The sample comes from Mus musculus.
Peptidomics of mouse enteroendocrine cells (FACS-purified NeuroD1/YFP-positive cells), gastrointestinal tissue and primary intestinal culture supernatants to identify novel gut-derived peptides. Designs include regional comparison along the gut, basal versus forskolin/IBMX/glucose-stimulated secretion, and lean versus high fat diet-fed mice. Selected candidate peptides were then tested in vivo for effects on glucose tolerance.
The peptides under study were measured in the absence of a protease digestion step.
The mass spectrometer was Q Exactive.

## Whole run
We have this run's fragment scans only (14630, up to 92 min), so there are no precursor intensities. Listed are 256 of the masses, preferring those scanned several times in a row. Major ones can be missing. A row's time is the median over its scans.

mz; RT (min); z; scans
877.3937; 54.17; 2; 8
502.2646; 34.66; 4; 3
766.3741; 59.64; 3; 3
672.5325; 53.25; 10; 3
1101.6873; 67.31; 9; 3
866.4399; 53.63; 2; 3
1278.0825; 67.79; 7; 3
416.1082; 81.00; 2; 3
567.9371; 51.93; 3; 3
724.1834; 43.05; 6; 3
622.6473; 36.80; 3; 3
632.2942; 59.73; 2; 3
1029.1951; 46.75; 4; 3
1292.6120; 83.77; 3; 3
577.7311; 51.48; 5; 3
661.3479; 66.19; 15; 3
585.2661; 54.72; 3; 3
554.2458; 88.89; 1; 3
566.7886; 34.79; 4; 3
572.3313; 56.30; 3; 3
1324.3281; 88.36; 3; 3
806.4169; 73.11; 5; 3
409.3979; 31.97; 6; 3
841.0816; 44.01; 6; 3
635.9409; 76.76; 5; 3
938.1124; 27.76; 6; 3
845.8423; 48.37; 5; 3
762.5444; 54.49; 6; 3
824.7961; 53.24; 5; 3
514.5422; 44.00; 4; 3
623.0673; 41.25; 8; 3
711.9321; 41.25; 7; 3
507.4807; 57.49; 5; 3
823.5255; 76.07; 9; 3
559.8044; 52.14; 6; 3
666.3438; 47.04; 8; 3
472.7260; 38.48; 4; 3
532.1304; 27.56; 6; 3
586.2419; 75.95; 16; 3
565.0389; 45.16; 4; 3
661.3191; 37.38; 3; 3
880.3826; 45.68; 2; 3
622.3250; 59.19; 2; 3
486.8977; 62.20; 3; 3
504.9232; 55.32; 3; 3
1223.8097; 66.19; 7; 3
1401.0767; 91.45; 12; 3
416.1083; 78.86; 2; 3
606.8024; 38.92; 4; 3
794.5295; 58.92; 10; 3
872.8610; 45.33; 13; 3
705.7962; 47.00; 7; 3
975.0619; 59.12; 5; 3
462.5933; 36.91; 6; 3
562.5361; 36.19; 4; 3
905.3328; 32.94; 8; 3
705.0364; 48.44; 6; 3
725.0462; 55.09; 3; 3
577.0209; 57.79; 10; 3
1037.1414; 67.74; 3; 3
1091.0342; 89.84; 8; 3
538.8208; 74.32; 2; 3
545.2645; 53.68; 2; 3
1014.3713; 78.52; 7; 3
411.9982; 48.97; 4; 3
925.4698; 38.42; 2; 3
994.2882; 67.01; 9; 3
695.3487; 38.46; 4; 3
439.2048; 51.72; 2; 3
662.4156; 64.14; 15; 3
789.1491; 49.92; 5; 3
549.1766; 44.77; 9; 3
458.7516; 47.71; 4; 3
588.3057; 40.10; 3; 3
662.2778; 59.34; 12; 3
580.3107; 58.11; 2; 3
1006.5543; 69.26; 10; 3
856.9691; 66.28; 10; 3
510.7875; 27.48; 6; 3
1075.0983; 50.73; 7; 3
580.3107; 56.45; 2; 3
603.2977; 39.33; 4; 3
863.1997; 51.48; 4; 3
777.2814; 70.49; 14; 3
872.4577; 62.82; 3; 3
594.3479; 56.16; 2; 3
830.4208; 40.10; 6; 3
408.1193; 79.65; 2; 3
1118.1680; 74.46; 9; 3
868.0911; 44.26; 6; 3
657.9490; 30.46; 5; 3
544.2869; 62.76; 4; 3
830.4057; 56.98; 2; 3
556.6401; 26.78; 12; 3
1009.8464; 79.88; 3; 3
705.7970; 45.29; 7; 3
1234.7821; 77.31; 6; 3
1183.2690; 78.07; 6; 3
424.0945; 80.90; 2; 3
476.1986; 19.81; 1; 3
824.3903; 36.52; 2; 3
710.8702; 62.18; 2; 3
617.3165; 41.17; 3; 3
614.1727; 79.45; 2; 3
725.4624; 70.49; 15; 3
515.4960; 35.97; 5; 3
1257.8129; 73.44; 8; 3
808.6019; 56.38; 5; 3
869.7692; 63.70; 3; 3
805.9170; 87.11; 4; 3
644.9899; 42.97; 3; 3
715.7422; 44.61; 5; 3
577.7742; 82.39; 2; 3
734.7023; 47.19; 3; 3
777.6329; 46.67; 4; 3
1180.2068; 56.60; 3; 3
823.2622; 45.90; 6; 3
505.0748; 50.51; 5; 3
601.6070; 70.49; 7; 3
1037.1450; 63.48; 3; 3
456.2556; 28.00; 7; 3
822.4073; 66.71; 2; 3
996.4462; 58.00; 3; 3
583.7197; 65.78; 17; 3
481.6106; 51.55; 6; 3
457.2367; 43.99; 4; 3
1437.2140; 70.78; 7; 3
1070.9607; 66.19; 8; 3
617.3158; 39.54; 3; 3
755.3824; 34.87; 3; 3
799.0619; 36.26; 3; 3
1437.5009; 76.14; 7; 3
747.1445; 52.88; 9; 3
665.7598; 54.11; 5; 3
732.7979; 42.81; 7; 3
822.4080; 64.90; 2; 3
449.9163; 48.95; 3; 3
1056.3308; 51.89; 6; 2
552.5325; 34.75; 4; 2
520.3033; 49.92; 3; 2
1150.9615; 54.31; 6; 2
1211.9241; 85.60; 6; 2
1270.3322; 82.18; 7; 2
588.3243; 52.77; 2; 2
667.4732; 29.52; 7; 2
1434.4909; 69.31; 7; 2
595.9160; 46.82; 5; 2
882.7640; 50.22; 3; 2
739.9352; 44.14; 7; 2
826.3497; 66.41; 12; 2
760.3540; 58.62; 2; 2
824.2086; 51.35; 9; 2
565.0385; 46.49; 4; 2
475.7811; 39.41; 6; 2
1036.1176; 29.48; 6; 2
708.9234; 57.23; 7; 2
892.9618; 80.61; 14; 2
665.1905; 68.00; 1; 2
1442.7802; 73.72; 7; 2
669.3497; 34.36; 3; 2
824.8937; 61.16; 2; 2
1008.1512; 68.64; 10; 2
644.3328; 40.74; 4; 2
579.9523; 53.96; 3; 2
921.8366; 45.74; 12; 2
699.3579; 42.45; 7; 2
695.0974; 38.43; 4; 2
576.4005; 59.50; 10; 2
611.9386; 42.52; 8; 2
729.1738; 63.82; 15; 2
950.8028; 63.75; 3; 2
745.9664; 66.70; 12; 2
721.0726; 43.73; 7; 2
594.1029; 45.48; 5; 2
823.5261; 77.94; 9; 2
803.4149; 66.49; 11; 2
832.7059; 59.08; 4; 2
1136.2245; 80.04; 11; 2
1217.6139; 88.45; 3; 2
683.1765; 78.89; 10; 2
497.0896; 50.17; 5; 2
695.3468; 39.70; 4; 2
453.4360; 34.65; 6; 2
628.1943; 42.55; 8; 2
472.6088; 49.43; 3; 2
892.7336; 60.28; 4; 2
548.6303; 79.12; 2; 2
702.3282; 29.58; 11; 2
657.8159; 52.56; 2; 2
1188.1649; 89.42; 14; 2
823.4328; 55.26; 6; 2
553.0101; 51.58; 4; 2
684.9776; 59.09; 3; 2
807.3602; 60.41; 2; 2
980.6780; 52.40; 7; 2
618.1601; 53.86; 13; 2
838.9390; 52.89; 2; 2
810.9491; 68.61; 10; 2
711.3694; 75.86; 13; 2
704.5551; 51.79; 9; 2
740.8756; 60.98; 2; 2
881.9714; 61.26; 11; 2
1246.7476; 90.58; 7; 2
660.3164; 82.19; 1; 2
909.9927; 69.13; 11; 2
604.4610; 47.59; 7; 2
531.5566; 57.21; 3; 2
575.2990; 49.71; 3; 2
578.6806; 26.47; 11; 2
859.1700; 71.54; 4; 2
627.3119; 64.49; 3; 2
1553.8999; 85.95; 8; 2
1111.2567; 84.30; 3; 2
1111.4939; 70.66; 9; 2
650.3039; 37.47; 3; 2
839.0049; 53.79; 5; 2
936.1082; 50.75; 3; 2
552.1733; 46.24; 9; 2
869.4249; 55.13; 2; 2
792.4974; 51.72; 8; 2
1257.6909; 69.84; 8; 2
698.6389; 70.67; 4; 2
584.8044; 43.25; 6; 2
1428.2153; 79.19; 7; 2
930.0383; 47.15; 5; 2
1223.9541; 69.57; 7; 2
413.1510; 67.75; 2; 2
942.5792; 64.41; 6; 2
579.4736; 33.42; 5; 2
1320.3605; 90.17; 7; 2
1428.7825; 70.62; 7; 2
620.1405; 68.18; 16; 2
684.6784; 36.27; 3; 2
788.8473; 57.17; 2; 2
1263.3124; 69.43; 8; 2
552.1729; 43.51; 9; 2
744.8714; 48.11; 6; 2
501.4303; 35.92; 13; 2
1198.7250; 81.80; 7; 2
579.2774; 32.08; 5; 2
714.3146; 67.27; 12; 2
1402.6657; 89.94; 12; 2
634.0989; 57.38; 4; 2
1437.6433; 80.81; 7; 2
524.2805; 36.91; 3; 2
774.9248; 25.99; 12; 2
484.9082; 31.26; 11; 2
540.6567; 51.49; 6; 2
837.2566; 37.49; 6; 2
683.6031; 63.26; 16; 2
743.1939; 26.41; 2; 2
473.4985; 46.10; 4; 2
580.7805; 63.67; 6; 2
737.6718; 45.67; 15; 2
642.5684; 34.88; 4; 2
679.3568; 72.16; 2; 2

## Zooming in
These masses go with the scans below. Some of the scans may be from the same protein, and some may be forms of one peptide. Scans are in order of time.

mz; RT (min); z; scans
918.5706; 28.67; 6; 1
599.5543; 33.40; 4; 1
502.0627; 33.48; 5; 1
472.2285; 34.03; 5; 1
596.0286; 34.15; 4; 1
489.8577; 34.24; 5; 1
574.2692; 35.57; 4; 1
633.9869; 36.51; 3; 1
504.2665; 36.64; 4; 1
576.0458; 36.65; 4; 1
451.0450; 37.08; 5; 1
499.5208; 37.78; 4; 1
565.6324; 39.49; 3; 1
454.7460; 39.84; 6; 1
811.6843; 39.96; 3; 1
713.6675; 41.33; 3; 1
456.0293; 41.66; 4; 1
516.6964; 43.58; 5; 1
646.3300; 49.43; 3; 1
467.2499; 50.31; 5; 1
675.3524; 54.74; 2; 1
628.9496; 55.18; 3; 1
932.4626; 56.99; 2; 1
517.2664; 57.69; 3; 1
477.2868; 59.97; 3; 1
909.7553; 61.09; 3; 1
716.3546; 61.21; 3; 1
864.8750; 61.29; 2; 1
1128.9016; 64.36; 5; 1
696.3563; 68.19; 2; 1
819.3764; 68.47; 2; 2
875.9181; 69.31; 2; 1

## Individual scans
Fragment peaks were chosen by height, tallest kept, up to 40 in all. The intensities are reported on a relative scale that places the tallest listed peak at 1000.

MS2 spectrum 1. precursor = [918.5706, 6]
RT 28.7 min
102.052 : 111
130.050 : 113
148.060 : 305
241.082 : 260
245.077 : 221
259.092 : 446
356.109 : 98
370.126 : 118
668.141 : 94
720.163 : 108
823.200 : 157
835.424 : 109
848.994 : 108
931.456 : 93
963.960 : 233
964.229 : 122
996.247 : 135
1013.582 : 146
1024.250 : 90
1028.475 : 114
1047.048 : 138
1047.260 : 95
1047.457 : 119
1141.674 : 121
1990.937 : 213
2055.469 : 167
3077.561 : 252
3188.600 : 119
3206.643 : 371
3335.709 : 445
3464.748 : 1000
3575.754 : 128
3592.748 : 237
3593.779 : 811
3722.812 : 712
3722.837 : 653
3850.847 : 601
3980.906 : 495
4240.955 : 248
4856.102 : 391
Matches: no confident match

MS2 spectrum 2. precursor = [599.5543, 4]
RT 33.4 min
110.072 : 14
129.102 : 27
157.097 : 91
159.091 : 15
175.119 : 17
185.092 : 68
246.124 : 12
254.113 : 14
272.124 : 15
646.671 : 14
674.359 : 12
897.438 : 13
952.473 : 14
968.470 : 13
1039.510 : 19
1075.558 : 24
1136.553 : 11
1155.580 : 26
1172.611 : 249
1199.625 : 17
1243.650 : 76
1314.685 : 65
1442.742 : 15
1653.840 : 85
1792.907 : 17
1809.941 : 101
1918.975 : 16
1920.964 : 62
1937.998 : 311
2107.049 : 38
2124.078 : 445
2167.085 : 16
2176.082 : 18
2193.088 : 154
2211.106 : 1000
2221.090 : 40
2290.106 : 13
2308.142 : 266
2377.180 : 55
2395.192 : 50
Matches:
- SPSWQRPNQAAPSTGRISNNAR (99%)
Source protein: PDZ and LIM domain protein 5 (Pdlim5, Q8CI51)
Assigned peaks:
175.119	y1
674.359	y6
1075.558	y10
1172.611	y11
1243.650	y12
1314.685	y13
1442.742	y14
1653.840	y16
1809.941	y17
1937.998	y18
646.671	y18³⁺
2124.078	y19
2211.106	y20
185.092	b2
272.124	b3
2221.090	b21
1155.580	y11-NH3
1792.907	y17-NH3
1920.964	y18-NH3
2107.049	y19-NH3
2193.088	y20-H2O
254.113	b3-H2O
952.473	b18-H2O²⁺
157.097	a2
2395.192	p
159.091	immonium W

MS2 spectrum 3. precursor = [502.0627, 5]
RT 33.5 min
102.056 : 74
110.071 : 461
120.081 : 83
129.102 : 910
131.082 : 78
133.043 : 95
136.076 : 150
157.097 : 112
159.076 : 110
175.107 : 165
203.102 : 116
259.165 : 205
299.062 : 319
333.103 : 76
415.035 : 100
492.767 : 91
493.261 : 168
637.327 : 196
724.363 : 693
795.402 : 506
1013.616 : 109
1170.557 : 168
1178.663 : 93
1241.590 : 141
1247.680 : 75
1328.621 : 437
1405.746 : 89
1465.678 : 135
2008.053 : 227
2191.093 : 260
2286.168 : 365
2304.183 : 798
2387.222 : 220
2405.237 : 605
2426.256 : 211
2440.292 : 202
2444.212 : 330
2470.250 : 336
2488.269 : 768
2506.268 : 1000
Matches:
- TTLKRDLNVHSASC[Carbamidomethyl]KASYRGEL (90%)
Source protein: Chitinase-like protein 4 (Chil4, Q91Z98)
Assigned peaks:
637.327	y5
724.363	y6
795.402	y7
1170.557	y10
1241.590	y11
1328.621	y12
1465.678	y13
2191.093	y19
2304.183	y20
2405.237	y21
203.102	b2
1178.663	b10
2286.168	y20-H2O
2387.222	y21-H2O
1247.680	b11-H2O
1405.746	b13-H2O
175.107	a2
2506.268	p
131.082	SA-CO internal
159.076	SA internal
102.056	immonium E
110.071	immonium H
133.043	immonium C(cam)
136.076	immonium Y

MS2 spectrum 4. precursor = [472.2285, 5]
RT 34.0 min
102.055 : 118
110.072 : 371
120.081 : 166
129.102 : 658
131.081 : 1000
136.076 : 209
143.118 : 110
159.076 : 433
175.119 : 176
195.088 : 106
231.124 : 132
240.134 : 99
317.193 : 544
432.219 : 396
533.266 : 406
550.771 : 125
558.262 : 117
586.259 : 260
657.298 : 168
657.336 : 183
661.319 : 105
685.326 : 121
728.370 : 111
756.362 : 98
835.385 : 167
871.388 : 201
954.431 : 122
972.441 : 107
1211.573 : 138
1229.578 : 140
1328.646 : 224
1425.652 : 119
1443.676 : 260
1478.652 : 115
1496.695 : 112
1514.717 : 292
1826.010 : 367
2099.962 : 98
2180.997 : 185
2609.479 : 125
Matches:
- SAVGHEYVADVEKHSSQTDAAR (99%)
Source protein: Hematopoietic lineage cell-specific protein (Hcls1, P49710)
Assigned peaks:
175.119	y1
317.193	y3
432.219	y4
533.266	y5
661.319	y6
835.385	y8
972.441	y9
550.771	y10²⁺
1229.578	y11
1328.646	y12
1443.676	y13
1514.717	y14
2099.962	y19
159.076	b2
954.431	y9-H2O
1211.573	y11-H2O
1425.652	y13-H2O
1496.695	y14-H2O
2180.997	y20-H2O
240.134	b3-H2O
131.081	a2
195.088	GH internal
102.055	immonium E
110.072	immonium H
136.076	immonium Y

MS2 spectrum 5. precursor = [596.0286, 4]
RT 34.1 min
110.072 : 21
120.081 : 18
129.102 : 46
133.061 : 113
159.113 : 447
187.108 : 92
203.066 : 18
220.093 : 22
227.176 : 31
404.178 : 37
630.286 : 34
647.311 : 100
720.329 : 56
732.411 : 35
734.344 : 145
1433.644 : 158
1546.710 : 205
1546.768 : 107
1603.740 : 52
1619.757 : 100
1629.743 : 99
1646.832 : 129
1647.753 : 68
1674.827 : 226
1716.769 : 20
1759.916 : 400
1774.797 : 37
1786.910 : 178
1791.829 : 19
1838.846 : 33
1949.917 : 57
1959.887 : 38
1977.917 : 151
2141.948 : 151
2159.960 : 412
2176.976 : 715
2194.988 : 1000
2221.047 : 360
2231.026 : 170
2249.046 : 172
Matches:
- SVSSSSYRRMFGGSGTSSRPSSN (90%)
Source protein: Vimentin (Vim, P20152)
Assigned peaks:
133.061	y1
220.093	y2
404.178	y4
647.311	y6
734.344	y7
2194.988	y21
187.108	b2
1546.710	b15
1647.753	b16
1977.917	b19
2249.046	b22
203.066	y2-NH3
630.286	y6-NH3
2176.976	y21-H2O
1629.743	b16-H2O
1716.769	b17-H2O
2231.026	b22-H2O
159.113	a2
1619.757	a16
1949.917	a19
2221.047	a22
120.081	immonium F

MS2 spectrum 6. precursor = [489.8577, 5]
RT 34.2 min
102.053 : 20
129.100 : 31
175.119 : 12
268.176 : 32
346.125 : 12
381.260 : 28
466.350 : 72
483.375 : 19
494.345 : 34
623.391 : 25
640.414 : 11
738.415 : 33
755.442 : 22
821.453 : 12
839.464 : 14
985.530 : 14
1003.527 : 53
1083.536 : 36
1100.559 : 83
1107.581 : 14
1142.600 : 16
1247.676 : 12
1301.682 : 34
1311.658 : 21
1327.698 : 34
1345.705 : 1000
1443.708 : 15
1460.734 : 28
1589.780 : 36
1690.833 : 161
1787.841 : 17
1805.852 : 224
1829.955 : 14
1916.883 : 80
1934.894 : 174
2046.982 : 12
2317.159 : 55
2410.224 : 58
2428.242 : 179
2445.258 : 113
Matches:
- KRLIEDTEDWRPRTGTTQSR (90%)
Source protein: PDZ and LIM domain protein 5 (Pdlim5, Q8CI51)
Assigned peaks:
175.119	y1
1003.527	y9
1345.705	y11
1460.734	y12
1589.780	y13
1690.833	y14
1805.852	y15
1934.894	y16
2317.159	y19
640.414	b5
755.442	b6
985.530	b8
1100.559	b9
1142.600	y10-NH3
1327.698	y11-H2O
1443.708	y12-NH3
1787.841	y15-H2O
1916.883	y16-H2O
268.176	b2-NH3
381.260	b3-NH3
494.345	b4-NH3
623.391	b5-NH3
738.415	b6-NH3
839.464	b7-NH3
1083.536	b9-NH3
2445.258	p
346.125	EDT internal

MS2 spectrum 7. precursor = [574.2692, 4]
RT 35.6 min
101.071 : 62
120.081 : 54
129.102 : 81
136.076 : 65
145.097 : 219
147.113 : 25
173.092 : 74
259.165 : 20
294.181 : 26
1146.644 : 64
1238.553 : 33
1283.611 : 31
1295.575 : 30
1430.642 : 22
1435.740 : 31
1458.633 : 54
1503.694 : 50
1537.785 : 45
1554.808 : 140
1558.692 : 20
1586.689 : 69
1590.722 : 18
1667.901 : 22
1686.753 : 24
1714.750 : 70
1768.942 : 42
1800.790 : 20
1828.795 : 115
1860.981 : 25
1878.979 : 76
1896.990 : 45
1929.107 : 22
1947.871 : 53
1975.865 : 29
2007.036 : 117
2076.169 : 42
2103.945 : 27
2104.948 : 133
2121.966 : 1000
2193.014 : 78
Matches:
- TAPRDYSGYQRDGYQQNFK (90%)
Source protein: Caprin-1 (Caprin1, Q60865)
Assigned peaks:
147.113	y1
294.181	y2
1283.611	y10
1503.694	y12
1590.722	y13
2121.966	y17
2193.014	y18
173.092	b2
129.102	y1-H2O
2103.945	y17-H2O
2104.948	y17-NH3
145.097	a2
101.071	immonium Q
120.081	immonium F
136.076	immonium Y

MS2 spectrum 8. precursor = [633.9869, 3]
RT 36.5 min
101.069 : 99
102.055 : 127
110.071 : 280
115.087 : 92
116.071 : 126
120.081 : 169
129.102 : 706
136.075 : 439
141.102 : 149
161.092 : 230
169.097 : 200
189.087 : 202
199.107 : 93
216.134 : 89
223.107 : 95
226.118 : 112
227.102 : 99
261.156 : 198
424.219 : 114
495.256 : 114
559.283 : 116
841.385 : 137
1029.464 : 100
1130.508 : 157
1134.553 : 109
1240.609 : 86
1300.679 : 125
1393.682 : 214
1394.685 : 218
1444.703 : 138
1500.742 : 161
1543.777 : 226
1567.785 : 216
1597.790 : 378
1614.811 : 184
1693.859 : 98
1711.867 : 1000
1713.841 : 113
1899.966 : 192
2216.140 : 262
Matches:
- TSPAVSKVTSTTNMAYNK (99%)
Source protein: PDZ and LIM domain protein 5 (Pdlim5, Q8CI51)
Assigned peaks:
261.156	y2
424.219	y3
495.256	y4
841.385	y7
1029.464	y9
1130.508	y10
1444.703	y13
1543.777	y14
1614.811	y15
1711.867	y16
189.087	b2
129.102	y1-H2O
1597.790	y15-NH3
1693.859	y16-H2O
161.092	a2
141.102	PA-CO internal
169.097	PA internal
216.134	SK internal
136.075	immonium Y

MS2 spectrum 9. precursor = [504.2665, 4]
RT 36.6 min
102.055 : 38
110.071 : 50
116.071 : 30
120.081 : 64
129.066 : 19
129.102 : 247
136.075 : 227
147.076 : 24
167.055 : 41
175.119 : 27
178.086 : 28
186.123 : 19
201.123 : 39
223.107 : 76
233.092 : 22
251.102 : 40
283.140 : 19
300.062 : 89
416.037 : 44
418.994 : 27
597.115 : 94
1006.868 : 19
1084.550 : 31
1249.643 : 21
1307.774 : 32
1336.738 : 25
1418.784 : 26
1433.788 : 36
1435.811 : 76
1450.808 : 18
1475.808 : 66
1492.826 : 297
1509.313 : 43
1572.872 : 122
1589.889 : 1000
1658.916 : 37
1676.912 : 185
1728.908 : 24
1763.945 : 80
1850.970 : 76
Matches:
- YSSSPGGAYVTRSSAVRLR (90%)
Source protein: Vimentin (Vim, P20152)
Assigned peaks:
175.119	y1
1435.811	y13
1492.826	y14
1589.889	y15
1676.912	y16
1763.945	y17
1850.970	y18
251.102	b2
1418.784	y13-NH3
1475.808	y14-NH3
1572.872	y15-NH3
1658.916	y16-H2O
233.092	b2-H2O
223.107	a2
129.066	GA internal
201.123	VT internal
283.140	PGGA internal
136.075	immonium Y

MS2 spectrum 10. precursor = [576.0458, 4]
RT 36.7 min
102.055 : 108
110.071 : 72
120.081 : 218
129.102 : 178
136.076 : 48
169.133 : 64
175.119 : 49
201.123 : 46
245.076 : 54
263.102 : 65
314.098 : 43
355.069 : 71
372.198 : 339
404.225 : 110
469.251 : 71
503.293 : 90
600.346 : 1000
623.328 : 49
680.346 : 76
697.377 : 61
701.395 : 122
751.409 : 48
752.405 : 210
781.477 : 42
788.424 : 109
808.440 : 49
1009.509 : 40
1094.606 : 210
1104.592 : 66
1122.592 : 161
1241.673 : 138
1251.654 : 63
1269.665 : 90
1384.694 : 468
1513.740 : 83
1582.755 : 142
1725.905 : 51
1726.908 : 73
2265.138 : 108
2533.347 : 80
Matches:
- RTNPPGGKGSGIFDESTPVQTR (99%)
Source protein: Jupiter microtubule associated homolog 2 (Jpt2, Q6PGH2)
Assigned peaks:
175.119	y1
404.225	y3
503.293	y4
600.346	y5
701.395	y6
788.424	y7
372.198	b3
469.251	b4
623.328	b6
680.346	b7
808.440	b8
1009.509	b11
1122.592	b12
1269.665	b13
1384.694	b14
1513.740	b15
1104.592	b12-H2O
1251.654	b13-H2O
1582.755	b16-H2O
1094.606	a12
1241.673	a13
245.076	DE internal
263.102	FD internal
102.055	immonium E
120.081	immonium F

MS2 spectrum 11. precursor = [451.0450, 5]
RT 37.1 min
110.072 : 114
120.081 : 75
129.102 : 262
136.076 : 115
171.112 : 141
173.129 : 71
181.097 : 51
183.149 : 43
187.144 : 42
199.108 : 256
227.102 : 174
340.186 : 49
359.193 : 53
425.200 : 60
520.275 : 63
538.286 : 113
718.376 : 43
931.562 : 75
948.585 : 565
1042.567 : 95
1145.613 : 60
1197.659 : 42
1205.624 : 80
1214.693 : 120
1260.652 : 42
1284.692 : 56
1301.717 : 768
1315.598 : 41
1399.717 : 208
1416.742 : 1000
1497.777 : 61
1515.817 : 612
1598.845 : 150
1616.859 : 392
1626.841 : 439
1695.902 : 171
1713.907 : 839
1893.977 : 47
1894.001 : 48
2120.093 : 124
Matches:
- IPEPTPTVDSHEPRLGPRPR (90%)
Source protein: Jupiter microtubule associated homolog 2 (Jpt2, Q6PGH2)
Assigned peaks:
948.585	y8
1214.693	y10
1301.717	y11
1416.742	y12
1515.817	y13
1616.859	y14
1713.907	y15
340.186	b3
538.286	b5
931.562	y8-NH3
1197.659	y10-NH3
1284.692	y11-NH3
1399.717	y12-NH3
1598.845	y14-H2O
1695.902	y15-H2O
1894.001	y17-H2O
2120.093	y19-H2O
520.275	b5-H2O
718.376	b7-H2O
183.149	a2
171.112	LG internal
181.097	PT-H2O internal
199.108	PT internal
227.102	PE internal
425.200	PEPT internal
110.072	immonium H

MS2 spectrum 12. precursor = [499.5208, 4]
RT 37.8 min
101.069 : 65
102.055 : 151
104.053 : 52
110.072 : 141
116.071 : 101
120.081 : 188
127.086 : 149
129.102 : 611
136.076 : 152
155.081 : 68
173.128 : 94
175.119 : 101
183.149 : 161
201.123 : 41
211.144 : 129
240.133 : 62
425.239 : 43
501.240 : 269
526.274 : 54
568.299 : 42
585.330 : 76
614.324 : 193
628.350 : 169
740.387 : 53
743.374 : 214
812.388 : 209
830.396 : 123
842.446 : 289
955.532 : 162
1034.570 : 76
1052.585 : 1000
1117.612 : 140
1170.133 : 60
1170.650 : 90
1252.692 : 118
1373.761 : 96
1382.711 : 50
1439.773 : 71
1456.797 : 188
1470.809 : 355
Matches:
- RETNLESLPLVDTHSKR (99%)
Source protein: Vimentin (Vim, P20152)
Assigned peaks:
175.119	y1
628.350	y5
842.446	y7
955.532	y8
1052.585	y9
501.240	b4
614.324	b5
743.374	b6
830.396	b7
1252.692	b11
1034.570	y9-H2O
812.388	b7-H2O
173.128	SL-CO internal
183.149	LP-CO internal
201.123	SL internal
211.144	LP internal
425.239	PLVD internal
102.055	immonium E
110.072	immonium H

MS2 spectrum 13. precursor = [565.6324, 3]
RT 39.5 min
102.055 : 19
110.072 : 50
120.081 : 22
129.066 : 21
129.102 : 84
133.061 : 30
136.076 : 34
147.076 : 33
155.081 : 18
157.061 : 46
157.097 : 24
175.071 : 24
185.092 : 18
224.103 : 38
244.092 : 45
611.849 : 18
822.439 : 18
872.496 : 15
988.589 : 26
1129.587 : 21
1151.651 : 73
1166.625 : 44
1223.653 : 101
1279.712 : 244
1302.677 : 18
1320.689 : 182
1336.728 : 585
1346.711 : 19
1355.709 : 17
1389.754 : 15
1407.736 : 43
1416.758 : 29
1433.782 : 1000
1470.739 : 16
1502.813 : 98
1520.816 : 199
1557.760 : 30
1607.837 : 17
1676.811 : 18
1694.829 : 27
Matches:
- SSSPGGAYVTRSSAVRL (99%)
Source protein: Vimentin (Vim, P20152)
Assigned peaks:
988.589	y9
1151.651	y10
611.849	y11²⁺
1279.712	y12
1336.728	y13
1433.782	y14
1520.816	y15
1607.837	y16
175.071	b2
872.496	y8-NH3
1416.758	y14-NH3
1502.813	y15-H2O
157.061	b2-H2O
244.092	b3-H2O
147.076	a2
129.066	GA internal
155.081	PG internal
157.097	SP-CO internal
185.092	SP internal
136.076	immonium Y

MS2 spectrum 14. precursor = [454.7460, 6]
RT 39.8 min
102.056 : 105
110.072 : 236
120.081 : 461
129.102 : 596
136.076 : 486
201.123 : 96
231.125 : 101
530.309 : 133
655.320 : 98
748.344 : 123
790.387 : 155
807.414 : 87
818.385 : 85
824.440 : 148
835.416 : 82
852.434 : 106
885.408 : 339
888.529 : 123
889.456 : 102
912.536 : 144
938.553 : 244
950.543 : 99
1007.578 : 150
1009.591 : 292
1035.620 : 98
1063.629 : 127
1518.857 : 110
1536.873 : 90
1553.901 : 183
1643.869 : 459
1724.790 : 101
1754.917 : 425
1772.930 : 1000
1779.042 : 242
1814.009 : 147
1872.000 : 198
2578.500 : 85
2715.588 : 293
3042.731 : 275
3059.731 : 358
Matches:
- KKGNFNYVEFTRILKHGAKDKDD (90%)
Source protein: Myosin regulatory light polypeptide 9 (Myl9, Q9CQ19)
Assigned peaks:
748.344	y7
885.408	y8
1772.930	y15
1872.000	y16
129.102	b2²⁺
852.434	b7
1754.917	y15-H2O
835.416	b7-NH3
824.440	a7
102.056	immonium E
110.072	immonium H
120.081	immonium F
136.076	immonium Y

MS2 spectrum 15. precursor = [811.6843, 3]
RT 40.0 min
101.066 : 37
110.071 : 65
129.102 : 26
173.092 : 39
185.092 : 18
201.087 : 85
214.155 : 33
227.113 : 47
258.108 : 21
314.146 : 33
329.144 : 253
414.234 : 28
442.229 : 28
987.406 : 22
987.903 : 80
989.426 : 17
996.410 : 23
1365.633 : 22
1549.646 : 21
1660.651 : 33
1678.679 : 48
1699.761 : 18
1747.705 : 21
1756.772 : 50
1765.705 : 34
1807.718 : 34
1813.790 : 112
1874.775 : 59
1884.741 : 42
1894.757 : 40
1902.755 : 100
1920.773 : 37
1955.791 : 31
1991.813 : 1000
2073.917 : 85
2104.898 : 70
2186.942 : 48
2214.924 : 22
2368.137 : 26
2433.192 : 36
Matches:
- AEQIPSFNNC[Carbamidomethyl]GTREQEEESHA (90%)
Source protein: G/T mismatch-specific thymine DNA glycosylase (Tdg, P56581)
Assigned peaks:
227.113	y2
314.146	y3
1660.651	y14
1807.718	y15
1894.757	y16
1991.813	y17
996.410	y17²⁺
2104.898	y18
201.087	b2
329.144	b3
442.229	b4
987.903	y17-NH3²⁺
173.092	a2
414.234	a4
185.092	PS internal
258.108	EQ internal
110.071	immonium H

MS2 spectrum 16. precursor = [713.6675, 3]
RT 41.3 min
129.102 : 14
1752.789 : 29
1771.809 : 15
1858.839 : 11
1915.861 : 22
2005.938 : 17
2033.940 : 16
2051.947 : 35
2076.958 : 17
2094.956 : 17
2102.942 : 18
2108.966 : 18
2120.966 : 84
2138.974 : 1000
Matches:
- [Acetyl]-STRSVSSSSYRRMFGGSGTS (60%)
- anything else (40%)
Source protein: Vimentin (Vim, P20152), if the peptide is right
Assigned peaks:
1752.789	y17
2033.940	b19
1771.809	b16-NH3
1858.839	b17-NH3
1915.861	b18-NH3
2005.938	a19

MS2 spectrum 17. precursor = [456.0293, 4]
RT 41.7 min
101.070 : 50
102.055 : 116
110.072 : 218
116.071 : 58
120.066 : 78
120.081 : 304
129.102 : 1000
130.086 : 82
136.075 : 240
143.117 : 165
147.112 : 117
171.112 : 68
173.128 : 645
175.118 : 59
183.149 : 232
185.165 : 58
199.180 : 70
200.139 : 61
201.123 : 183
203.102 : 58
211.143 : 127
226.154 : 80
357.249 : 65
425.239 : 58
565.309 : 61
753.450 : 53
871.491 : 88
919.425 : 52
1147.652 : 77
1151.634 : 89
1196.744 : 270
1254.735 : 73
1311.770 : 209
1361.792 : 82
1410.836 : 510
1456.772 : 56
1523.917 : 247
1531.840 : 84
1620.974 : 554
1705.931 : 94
Matches:
- SLPLVDTHSKRTLLIK (90%)
Source protein: Vimentin (Vim, P20152)
Assigned peaks:
147.112	y1
1196.744	y10
1311.770	y11
1410.836	y12
1523.917	y13
1620.974	y14
201.123	b2
129.102	y1-H2O
130.086	y1-NH3
173.128	a2
183.149	LP-CO internal
211.143	LP internal
425.239	PLVD internal
110.072	immonium H

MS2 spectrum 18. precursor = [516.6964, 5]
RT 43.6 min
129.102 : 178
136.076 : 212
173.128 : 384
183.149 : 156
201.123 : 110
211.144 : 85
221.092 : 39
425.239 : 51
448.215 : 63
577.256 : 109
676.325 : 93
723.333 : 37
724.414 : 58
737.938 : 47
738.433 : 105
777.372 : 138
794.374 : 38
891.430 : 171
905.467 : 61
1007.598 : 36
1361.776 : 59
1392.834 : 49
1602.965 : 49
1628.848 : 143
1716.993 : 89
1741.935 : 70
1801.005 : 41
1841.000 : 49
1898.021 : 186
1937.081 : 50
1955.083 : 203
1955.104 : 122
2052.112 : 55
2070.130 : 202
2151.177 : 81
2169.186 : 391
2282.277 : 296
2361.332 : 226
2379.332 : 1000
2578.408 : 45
Relative to scan 17, this peptide measures about 758.36 Da heavier. Shared peaks include that scan's b2. Shifted by that mass: scan 17's y1 to 905.467 (y8 here), y10 to 1955.104 (y17 here), y11 to 2070.130 (y18 here), y12 to 2169.186 (y19 here), y13 to 2282.277 (y20 here).
Matches:
- SLPLVDTHSKRTLLIKTVETRDG (99%)
Source protein: Vimentin (Vim, P20152)
Assigned peaks:
448.215	y4
577.256	y5
676.325	y6
777.372	y7
905.467	y8
1716.993	y15
1955.104	y17
2070.130	y18
2169.186	y19
2282.277	y20
2379.332	y21
201.123	b2
1937.081	y17-H2O
2052.112	y18-H2O
2151.177	y19-H2O
2361.332	y21-H2O
173.128	a2
183.149	LP-CO internal
211.144	LP internal
425.239	PLVD internal

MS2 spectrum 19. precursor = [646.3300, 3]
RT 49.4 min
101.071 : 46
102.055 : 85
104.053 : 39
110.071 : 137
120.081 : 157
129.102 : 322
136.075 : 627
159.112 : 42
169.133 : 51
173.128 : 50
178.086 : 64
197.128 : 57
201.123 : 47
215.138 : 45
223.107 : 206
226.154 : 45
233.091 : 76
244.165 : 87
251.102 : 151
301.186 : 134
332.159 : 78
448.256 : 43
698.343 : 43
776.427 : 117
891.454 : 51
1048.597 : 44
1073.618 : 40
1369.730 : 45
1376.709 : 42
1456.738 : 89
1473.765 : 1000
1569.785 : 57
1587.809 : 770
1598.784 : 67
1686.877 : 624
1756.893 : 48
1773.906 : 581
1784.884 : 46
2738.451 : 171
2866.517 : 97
Matches:
- YSVNPTRVEDLNTFGPK (99%)
Source protein: Gastrokine-1 (Gkn1, Q9CR36)
Assigned peaks:
244.165	y2
301.186	y3
448.256	y4
776.427	y7
891.454	y8
1376.709	y12
1473.765	y13
1587.809	y14
1686.877	y15
1773.906	y16
251.102	b2
129.102	y1-H2O
226.154	y2-H2O
1456.738	y13-NH3
1569.785	y14-H2O
1756.893	y16-NH3
233.091	b2-H2O
332.159	b3-H2O
223.107	a2
698.343	PTRVED internal
102.055	immonium E
120.081	immonium F
136.075	immonium Y

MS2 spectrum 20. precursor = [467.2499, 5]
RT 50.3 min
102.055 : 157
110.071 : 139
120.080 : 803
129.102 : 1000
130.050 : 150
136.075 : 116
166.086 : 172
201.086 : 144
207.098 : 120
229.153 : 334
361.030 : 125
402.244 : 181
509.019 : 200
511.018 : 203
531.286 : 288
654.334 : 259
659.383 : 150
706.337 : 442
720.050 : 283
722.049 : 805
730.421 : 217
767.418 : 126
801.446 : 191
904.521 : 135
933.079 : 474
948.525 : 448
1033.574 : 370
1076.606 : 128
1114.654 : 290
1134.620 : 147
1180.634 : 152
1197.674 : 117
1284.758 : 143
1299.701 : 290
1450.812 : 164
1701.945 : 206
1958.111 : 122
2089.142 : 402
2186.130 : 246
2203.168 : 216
Matches:
- [Acetyl]-SNMEKHLFNLKFAAKELNR (99%)
Source protein: Charged multivesicular body protein 1B1 (Chmp1b1, Q99LU0) (or a close relative)
Assigned peaks:
402.244	y3
531.286	y4
659.383	y5
730.421	y6
801.446	y7
948.525	y8
1076.606	y9
1450.812	y12
1958.111	y16
2089.142	y17
2203.168	y18
130.050	b1
720.050	b18³⁺
2186.130	y18-NH3
102.055	a1
110.071	immonium H
120.080	immonium F

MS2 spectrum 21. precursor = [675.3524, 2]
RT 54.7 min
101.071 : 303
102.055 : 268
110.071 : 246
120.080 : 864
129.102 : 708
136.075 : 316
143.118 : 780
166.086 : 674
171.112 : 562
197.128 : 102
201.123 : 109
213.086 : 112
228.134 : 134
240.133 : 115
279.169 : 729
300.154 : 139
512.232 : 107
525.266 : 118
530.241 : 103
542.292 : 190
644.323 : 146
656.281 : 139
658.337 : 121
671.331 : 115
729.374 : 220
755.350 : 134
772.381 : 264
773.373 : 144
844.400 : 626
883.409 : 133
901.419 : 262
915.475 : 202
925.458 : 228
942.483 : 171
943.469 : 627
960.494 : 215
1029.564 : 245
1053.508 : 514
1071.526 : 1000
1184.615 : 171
Matches:
- GLETEKADVQLF (99%)
Source protein: Caveolin-2 (Cav2, Q9WVC3)
Assigned peaks:
166.086	y1
279.169	y2
171.112	b2
300.154	b3
530.241	b5
658.337	b6
729.374	b7
844.400	b8
943.469	b9
1071.526	b10
1184.615	b11
512.232	b5-H2O
925.458	b9-H2O
1053.508	b10-H2O
143.118	a2
915.475	a9
228.134	VQ internal
101.071	immonium Q
102.055	immonium E
120.080	immonium F

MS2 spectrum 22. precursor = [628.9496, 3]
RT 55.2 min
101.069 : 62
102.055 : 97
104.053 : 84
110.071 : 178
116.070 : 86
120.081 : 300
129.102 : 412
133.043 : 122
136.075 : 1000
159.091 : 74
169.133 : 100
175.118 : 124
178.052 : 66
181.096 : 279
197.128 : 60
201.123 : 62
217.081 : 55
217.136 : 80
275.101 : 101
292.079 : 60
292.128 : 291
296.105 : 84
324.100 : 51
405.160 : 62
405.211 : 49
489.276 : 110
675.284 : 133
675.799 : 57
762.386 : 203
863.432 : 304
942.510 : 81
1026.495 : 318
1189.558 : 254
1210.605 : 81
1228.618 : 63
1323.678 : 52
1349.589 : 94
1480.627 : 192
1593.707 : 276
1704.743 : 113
Matches:
- YQLMC[Carbamidomethyl]YYTSWAKDR (99%)
Source protein: Chitinase-like protein 4 (Chil4, Q91Z98) (or a close relative)
Assigned peaks:
175.118	y1
489.276	y4
762.386	y6
863.432	y7
1026.495	y8
1189.558	y9
1349.589	y10
1480.627	y11
1593.707	y12
292.128	b2
405.211	b3
1704.743	y13-NH3
275.101	b2-NH3
292.079	MC[Carbamidomethyl] internal
296.105	C[Carbamidomethyl]Y-CO internal
324.100	C[Carbamidomethyl]Y internal
405.160	LMC[Carbamidomethyl] internal
104.053	immonium M
133.043	immonium C(cam)
136.075	immonium Y
159.091	immonium W

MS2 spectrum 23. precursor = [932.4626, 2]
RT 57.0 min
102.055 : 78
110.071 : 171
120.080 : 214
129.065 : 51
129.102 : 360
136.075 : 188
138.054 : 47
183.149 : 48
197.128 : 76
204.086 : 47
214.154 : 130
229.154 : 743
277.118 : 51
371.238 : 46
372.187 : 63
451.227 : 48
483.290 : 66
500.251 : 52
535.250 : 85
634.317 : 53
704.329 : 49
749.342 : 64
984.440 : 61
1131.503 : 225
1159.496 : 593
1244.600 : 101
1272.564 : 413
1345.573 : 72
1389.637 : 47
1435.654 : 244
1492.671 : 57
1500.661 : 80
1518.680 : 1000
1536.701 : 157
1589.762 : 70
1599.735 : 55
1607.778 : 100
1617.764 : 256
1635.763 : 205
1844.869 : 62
Matches:
- [Acetyl]-SGGKYVDSEGHLYTVPI (99%)
Source protein: Caveolin-1 (Cav1, P49817)
Assigned peaks:
229.154	y2
372.187	b4
535.250	b5
634.317	b6
749.342	b7
1159.496	b11
1272.564	b12
1435.654	b13
1536.701	b14
1635.763	b15
1518.680	b14-H2O
1617.764	b15-H2O
102.055	a1
1131.503	a11
197.128	VP internal
110.071	immonium H
136.075	immonium Y

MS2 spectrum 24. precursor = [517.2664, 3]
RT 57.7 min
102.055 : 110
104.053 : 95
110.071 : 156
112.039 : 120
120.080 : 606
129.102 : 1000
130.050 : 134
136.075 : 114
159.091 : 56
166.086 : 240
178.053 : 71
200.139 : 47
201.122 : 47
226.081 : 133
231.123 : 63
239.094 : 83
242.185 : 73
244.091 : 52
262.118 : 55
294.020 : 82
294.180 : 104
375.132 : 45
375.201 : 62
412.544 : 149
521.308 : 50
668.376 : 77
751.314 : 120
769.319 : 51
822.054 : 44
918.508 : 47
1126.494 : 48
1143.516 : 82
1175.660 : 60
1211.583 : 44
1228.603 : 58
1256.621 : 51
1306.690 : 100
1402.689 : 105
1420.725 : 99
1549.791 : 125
Compared with scan 20, the neutral mass is about 782.44 Da lighter. Shared peaks include that scan's b1. Shifted by that mass: that scan's y8 to 166.086 (y1 here), y12 to 668.376 (y5 here), y16 to 1175.660 (y9 here), y17 to 1306.690 (y10 here), y18 to 1420.725 (y11 here).
Matches:
- [Acetyl]-SNMEKHLFNLKF (99%)
Source protein: Charged multivesicular body protein 1B1 (Chmp1b1, Q99LU0) (or a close relative)
Assigned peaks:
166.086	y1
294.180	y2
521.308	y4
668.376	y5
918.508	y7
1175.660	y9
1306.690	y10
1420.725	y11
130.050	b1
244.091	b2
375.132	b3
769.319	b6
1143.516	b9
1256.621	b10
226.081	b2-H2O
751.314	b6-H2O
1126.494	b9-NH3
102.055	a1
1228.603	a10
242.185	LK internal
262.118	FN internal
375.201	LFN internal
104.053	immonium M
110.071	immonium H
120.080	immonium F

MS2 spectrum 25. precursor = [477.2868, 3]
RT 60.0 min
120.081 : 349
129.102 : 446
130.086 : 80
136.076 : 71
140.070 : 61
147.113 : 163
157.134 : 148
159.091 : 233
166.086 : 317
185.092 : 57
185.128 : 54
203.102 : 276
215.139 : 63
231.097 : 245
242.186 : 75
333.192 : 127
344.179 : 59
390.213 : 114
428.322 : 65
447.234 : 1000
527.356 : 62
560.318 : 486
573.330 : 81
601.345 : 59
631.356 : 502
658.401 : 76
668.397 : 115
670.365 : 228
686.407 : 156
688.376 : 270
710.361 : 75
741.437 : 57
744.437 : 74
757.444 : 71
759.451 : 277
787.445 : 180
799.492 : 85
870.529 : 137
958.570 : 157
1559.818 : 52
Matches:
- TELKTLLAIGGWK (99%)
Source protein: Chitinase-like protein 4 (Chil4, Q91Z98) (or a close relative)
Assigned peaks:
147.113	y1
333.192	y2
390.213	y3
447.234	y4
560.318	y5
631.356	y6
744.437	y7
958.570	y9
231.097	b2
344.179	b3
686.407	b6
799.492	b7
870.529	b8
129.102	y1-H2O
130.086	y1-NH3
668.397	b6-H2O
203.102	a2
157.134	LA-CO internal
185.128	LA internal
215.139	TL internal
242.186	LK internal
159.091	immonium W

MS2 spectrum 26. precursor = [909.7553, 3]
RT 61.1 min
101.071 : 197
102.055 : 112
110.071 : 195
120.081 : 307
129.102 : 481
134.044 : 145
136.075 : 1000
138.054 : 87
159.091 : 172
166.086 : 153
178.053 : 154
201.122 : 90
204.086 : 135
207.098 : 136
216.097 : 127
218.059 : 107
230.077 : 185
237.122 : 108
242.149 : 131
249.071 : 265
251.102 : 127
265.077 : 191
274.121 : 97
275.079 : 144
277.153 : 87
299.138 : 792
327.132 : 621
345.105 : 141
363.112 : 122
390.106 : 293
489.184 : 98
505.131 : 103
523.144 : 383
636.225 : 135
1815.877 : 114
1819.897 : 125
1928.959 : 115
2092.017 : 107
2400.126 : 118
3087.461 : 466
Matches:
- YYIQQDTKGDYQKALLYLC[Carbamidomethyl]GGDD (90%)
Source protein: Annexin A2 (Anxa2, P07356)
Assigned peaks:
134.044	y1
249.071	y2
363.112	y4
523.144	y5
636.225	y6
327.132	b2
1815.877	b15
1928.959	b16
2092.017	b17
345.105	y4-H2O
505.131	y5-H2O
299.138	a2
218.059	C[Carbamidomethyl]G internal
230.077	GGD internal
242.149	IQ internal
274.121	LC[Carbamidomethyl] internal
275.079	C[Carbamidomethyl]GG internal
277.153	YI internal
390.106	C[Carbamidomethyl]GGD internal
101.071	immonium Q
136.075	immonium Y

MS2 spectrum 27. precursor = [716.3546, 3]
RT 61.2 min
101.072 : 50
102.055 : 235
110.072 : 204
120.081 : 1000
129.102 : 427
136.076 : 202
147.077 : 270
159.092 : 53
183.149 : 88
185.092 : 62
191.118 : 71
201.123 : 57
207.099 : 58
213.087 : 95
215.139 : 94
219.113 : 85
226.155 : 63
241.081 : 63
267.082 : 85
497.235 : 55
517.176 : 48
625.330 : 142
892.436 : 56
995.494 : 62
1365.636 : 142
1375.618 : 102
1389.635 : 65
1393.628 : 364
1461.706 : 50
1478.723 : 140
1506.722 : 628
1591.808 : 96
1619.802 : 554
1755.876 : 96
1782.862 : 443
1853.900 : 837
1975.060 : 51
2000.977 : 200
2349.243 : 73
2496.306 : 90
Matches:
- KPGNIDPC[Carbamidomethyl]LC[Carbamidomethyl]THLIYAFAG (99%)
Source protein: Chitinase-like protein 4 (Chil4, Q91Z98) (or a close relative)
Assigned peaks:
147.077	y2
226.155	b2
625.330	b6
995.494	b9
1393.628	b12
1506.722	b13
1619.802	b14
1782.862	b15
1853.900	b16
2000.977	b17
1375.618	b12-H2O
1365.636	a12
1478.723	a13
1591.808	a14
185.092	DP-CO internal
191.118	AF-CO internal
213.087	DP internal
219.113	AF internal
497.235	PGNID internal
110.072	immonium H
120.081	immonium F
136.076	immonium Y

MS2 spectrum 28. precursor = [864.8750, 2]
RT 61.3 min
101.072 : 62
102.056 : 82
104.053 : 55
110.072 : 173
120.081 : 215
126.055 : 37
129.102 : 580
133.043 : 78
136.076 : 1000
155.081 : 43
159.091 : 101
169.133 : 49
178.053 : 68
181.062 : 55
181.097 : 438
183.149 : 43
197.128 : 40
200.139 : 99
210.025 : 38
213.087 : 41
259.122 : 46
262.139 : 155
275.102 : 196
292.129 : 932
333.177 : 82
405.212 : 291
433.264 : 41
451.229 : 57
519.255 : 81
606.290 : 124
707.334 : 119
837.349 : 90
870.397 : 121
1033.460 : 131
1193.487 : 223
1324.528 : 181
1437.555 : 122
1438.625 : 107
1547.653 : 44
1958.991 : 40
Compared with scan 22, the neutral mass is about 156.09 Da lighter. Shared peaks include scan 22's b2 and b3. Shifted by that mass: scan 22's y4 to 333.177 (y3 here), y6 to 606.290 (y5 here), y7 to 707.334 (y6 here), y8 to 870.397 (y7 here), y9 to 1033.460 (y8 here).
Matches:
- YQLMC[Carbamidomethyl]YYTSWAKD (99%)
Source protein: Chitinase-like protein 4 (Chil4, Q91Z98) (or a close relative)
Assigned peaks:
262.139	y2
333.177	y3
519.255	y4
606.290	y5
707.334	y6
870.397	y7
1033.460	y8
1193.487	y9
1324.528	y10
292.129	b2
405.212	b3
1547.653	y12-H2O
275.102	b2-NH3
200.139	AK internal
101.072	immonium Q
104.053	immonium M
133.043	immonium C(cam)
136.076	immonium Y
159.091	immonium W

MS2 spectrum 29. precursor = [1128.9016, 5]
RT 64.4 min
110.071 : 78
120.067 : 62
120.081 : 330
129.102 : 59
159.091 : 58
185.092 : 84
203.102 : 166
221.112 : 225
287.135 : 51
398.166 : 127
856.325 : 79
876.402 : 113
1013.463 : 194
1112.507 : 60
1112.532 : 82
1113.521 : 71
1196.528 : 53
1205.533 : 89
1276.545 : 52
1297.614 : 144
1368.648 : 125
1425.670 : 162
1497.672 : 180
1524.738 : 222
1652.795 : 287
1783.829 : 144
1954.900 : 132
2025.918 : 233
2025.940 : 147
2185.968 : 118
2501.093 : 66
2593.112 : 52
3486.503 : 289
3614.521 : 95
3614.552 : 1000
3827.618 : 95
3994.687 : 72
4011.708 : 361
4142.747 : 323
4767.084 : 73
Matches: no reliable match

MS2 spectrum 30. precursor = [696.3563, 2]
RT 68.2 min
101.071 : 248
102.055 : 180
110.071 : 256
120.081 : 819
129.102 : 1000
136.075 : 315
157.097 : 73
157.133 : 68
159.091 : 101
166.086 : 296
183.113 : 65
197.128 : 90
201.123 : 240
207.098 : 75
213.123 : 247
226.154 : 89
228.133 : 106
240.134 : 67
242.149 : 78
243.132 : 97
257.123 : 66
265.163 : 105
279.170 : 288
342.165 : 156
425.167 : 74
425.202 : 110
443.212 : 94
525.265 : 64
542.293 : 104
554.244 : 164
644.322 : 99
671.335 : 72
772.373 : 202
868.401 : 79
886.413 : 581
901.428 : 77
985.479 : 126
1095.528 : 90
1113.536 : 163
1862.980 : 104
Compared with scan 21, the neutral mass is about 42.01 Da heavier. The peaks in common include scan 21's y1 and y2. Shifted by that mass: scan 21's b2 to 213.123, b3 to 342.165, b8 to 886.413, b9 to 985.479, b10 to 1113.536.
Matches:
- [Acetyl]-GLETEKADVQLF (99%)
Source protein: Caveolin-2 (Cav2, Q9WVC3)
Assigned peaks:
166.086	y1
279.170	y2
213.123	b2
342.165	b3
443.212	b4
886.413	b8
985.479	b9
1113.536	b10
425.202	b4-H2O
554.244	b5-H2O
868.401	b8-H2O
1095.528	b10-H2O
228.133	VQ internal
242.149	QL internal
243.132	LE internal
101.071	immonium Q
102.055	immonium E
120.081	immonium F

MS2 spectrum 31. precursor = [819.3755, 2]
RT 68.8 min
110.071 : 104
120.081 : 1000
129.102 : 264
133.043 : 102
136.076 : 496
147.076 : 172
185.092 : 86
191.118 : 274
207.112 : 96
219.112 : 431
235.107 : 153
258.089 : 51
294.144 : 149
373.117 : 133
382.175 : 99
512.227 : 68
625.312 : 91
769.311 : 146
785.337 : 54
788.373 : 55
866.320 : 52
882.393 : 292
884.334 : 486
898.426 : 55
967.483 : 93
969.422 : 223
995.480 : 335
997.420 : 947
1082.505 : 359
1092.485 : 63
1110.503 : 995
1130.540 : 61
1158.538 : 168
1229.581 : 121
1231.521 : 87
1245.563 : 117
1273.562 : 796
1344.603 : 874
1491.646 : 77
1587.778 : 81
Relative to scan 27, this peptide measures about 509.31 Da lighter. The peaks in common include scan 27's y2. Moved by the same mass: that scan's b12 to 884.334 (b7 here), b13 to 997.420 (b8 here), b14 to 1110.503 (b9 here), b15 to 1273.562 (b10 here), b16 to 1344.603 (b11 here).
Matches:
- DPC[Carbamidomethyl]LC[Carbamidomethyl]THLIYAFAG (99%)
Source protein: Chitinase-like protein 4 (Chil4, Q91Z98) (or a close relative)
Assigned peaks:
147.076	y2
294.144	y3
373.117	b3
884.334	b7
997.420	b8
1110.503	b9
1273.562	b10
1344.603	b11
866.320	b7-H2O
1092.485	b9-H2O
185.092	a2
969.422	a8
1082.505	a9
191.118	AF-CO internal
207.112	YA-CO internal
219.112	AF internal
235.107	YA internal
258.089	PC[Carbamidomethyl] internal
382.175	YAF internal
512.227	LC[Carbamidomethyl]TH internal
769.311	PC[Carbamidomethyl]LC[Carbamidomethyl]TH internal
110.071	immonium H
120.081	immonium F
133.043	immonium C(cam)
136.076	immonium Y

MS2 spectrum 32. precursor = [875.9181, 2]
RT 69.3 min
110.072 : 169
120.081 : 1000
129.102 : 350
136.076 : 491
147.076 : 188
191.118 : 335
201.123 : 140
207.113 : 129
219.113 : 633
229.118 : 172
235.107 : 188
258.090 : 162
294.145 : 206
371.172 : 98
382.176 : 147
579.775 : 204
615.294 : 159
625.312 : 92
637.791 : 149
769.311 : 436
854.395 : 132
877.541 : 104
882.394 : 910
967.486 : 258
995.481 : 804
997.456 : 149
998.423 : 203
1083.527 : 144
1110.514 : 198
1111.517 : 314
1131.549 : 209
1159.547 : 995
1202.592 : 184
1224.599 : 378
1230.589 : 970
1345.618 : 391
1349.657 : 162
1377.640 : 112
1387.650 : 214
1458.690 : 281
Against scan 31, the neutral mass is about 113.09 Da heavier. The peaks in common include scan 31's y2 and y3. Moved by the same mass: scan 31's b8 to 1110.514 (b9 here).
Matches:
- IDPC[Carbamidomethyl]LC[Carbamidomethyl]THLIYAFAG (90%)
Source protein: Chitinase-like protein 4 (Chil4, Q91Z98) (or a close relative)
Assigned peaks:
147.076	y2
294.145	y3
229.118	b2
1110.514	b9
201.123	a2
371.172	PC[Carbamidomethyl]L internal
382.176	YAF internal
769.311	PC[Carbamidomethyl]LC[Carbamidomethyl]TH internal
110.072	immonium H
120.081	immonium F
136.076	immonium Y

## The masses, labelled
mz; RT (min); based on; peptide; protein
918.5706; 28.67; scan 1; unassigned; -
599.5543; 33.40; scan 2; SPSWQRPNQAAPSTGRISNNAR; Pdlim5
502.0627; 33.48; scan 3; TTLKRDLNVHSASC[Carbamidomethyl]KASYRGEL; Chil4
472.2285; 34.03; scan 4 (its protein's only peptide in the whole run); SAVGHEYVADVEKHSSQTDAAR; Hcls1 (rests on one peptide)
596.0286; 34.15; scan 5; SVSSSSYRRMFGGSGTSSRPSSN; Vim
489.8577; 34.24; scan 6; KRLIEDTEDWRPRTGTTQSR; Pdlim5
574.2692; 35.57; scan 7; TAPRDYSGYQRDGYQQNFK; Caprin1
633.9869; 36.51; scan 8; TSPAVSKVTSTTNMAYNK; Pdlim5
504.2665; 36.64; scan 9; YSSSPGGAYVTRSSAVRLR; Vim
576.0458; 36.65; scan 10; RTNPPGGKGSGIFDESTPVQTR; Jpt2
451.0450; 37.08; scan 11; IPEPTPTVDSHEPRLGPRPR; Jpt2
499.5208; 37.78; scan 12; RETNLESLPLVDTHSKR; Vim
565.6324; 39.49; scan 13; SSSPGGAYVTRSSAVRL; Vim
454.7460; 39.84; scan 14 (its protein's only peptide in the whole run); KKGNFNYVEFTRILKHGAKDKDD; Myl9 (rests on one peptide)
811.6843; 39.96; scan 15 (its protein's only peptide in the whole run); AEQIPSFNNC[Carbamidomethyl]GTREQEEESHA; Tdg (rests on one peptide)
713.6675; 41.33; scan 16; [Acetyl]-STRSVSSSSYRRMFGGSGTS (uncertain); Vim, if the peptide is right
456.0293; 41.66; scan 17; SLPLVDTHSKRTLLIK; Vim
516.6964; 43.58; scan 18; SLPLVDTHSKRTLLIKTVETRDG; Vim
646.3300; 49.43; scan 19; YSVNPTRVEDLNTFGPK; Gkn1
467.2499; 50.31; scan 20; [Acetyl]-SNMEKHLFNLKFAAKELNR; Chmp1b1 (or a close relative)
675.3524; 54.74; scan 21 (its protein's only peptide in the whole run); GLETEKADVQLF; Cav2 (rests on one peptide)
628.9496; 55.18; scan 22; YQLMC[Carbamidomethyl]YYTSWAKDR; Chil4 (or a close relative)
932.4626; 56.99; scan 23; [Acetyl]-SGGKYVDSEGHLYTVPI; Cav1
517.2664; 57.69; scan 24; [Acetyl]-SNMEKHLFNLKF; Chmp1b1 (or a close relative)
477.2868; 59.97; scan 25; TELKTLLAIGGWK; Chil4 (or a close relative)
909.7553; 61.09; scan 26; YYIQQDTKGDYQKALLYLC[Carbamidomethyl]GGDD; Anxa2
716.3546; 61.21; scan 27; KPGNIDPC[Carbamidomethyl]LC[Carbamidomethyl]THLIYAFAG; Chil4 (or a close relative)
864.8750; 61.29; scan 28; YQLMC[Carbamidomethyl]YYTSWAKD; Chil4 (or a close relative)
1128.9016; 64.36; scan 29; unassigned; -
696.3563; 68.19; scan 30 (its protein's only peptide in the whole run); [Acetyl]-GLETEKADVQLF; Cav2 (rests on one peptide)
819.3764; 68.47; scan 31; DPC[Carbamidomethyl]LC[Carbamidomethyl]THLIYAFAG; Chil4 (or a close relative)
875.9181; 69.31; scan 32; IDPC[Carbamidomethyl]LC[Carbamidomethyl]THLIYAFAG; Chil4 (or a close relative)

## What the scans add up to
- Scans 2, 6 and 8: 3 peptides of PDZ and LIM domain protein 5 (Pdlim5, Q8CI51). These scans cover residues 110-127, 262-281 and 359-380 of its 591 residues.
- Scans 3, 22, 25, 27, 28, 31 and 32: 7 peptides of Chitinase-like protein 4 (Chil4, Q91Z98). These scans cover residues 22-35, 42-60, 88-100 and 381-402 of its 402 residues. 6 of the peptides could also come from a close relative.
- Scans 5, 9, 12, 13, 17 and 18: 6 peptides of Vimentin (Vim, P20152). These scans cover residues 5-27, 53-71 and 424-452 of its 466 residues. Scan 16 may belong here too.
- Scans 10 and 11: 2 peptides of Jupiter microtubule associated homolog 2 (Jpt2, Q6PGH2). These scans cover residues 60-81 and 153-172 of its 190 residues.
- Scans 20 and 24: 2 peptides of Charged multivesicular body protein 1B1 (Chmp1b1, Q99LU0). These scans cover residues 2-20 of its 199 residues. Each could also come from a close relative.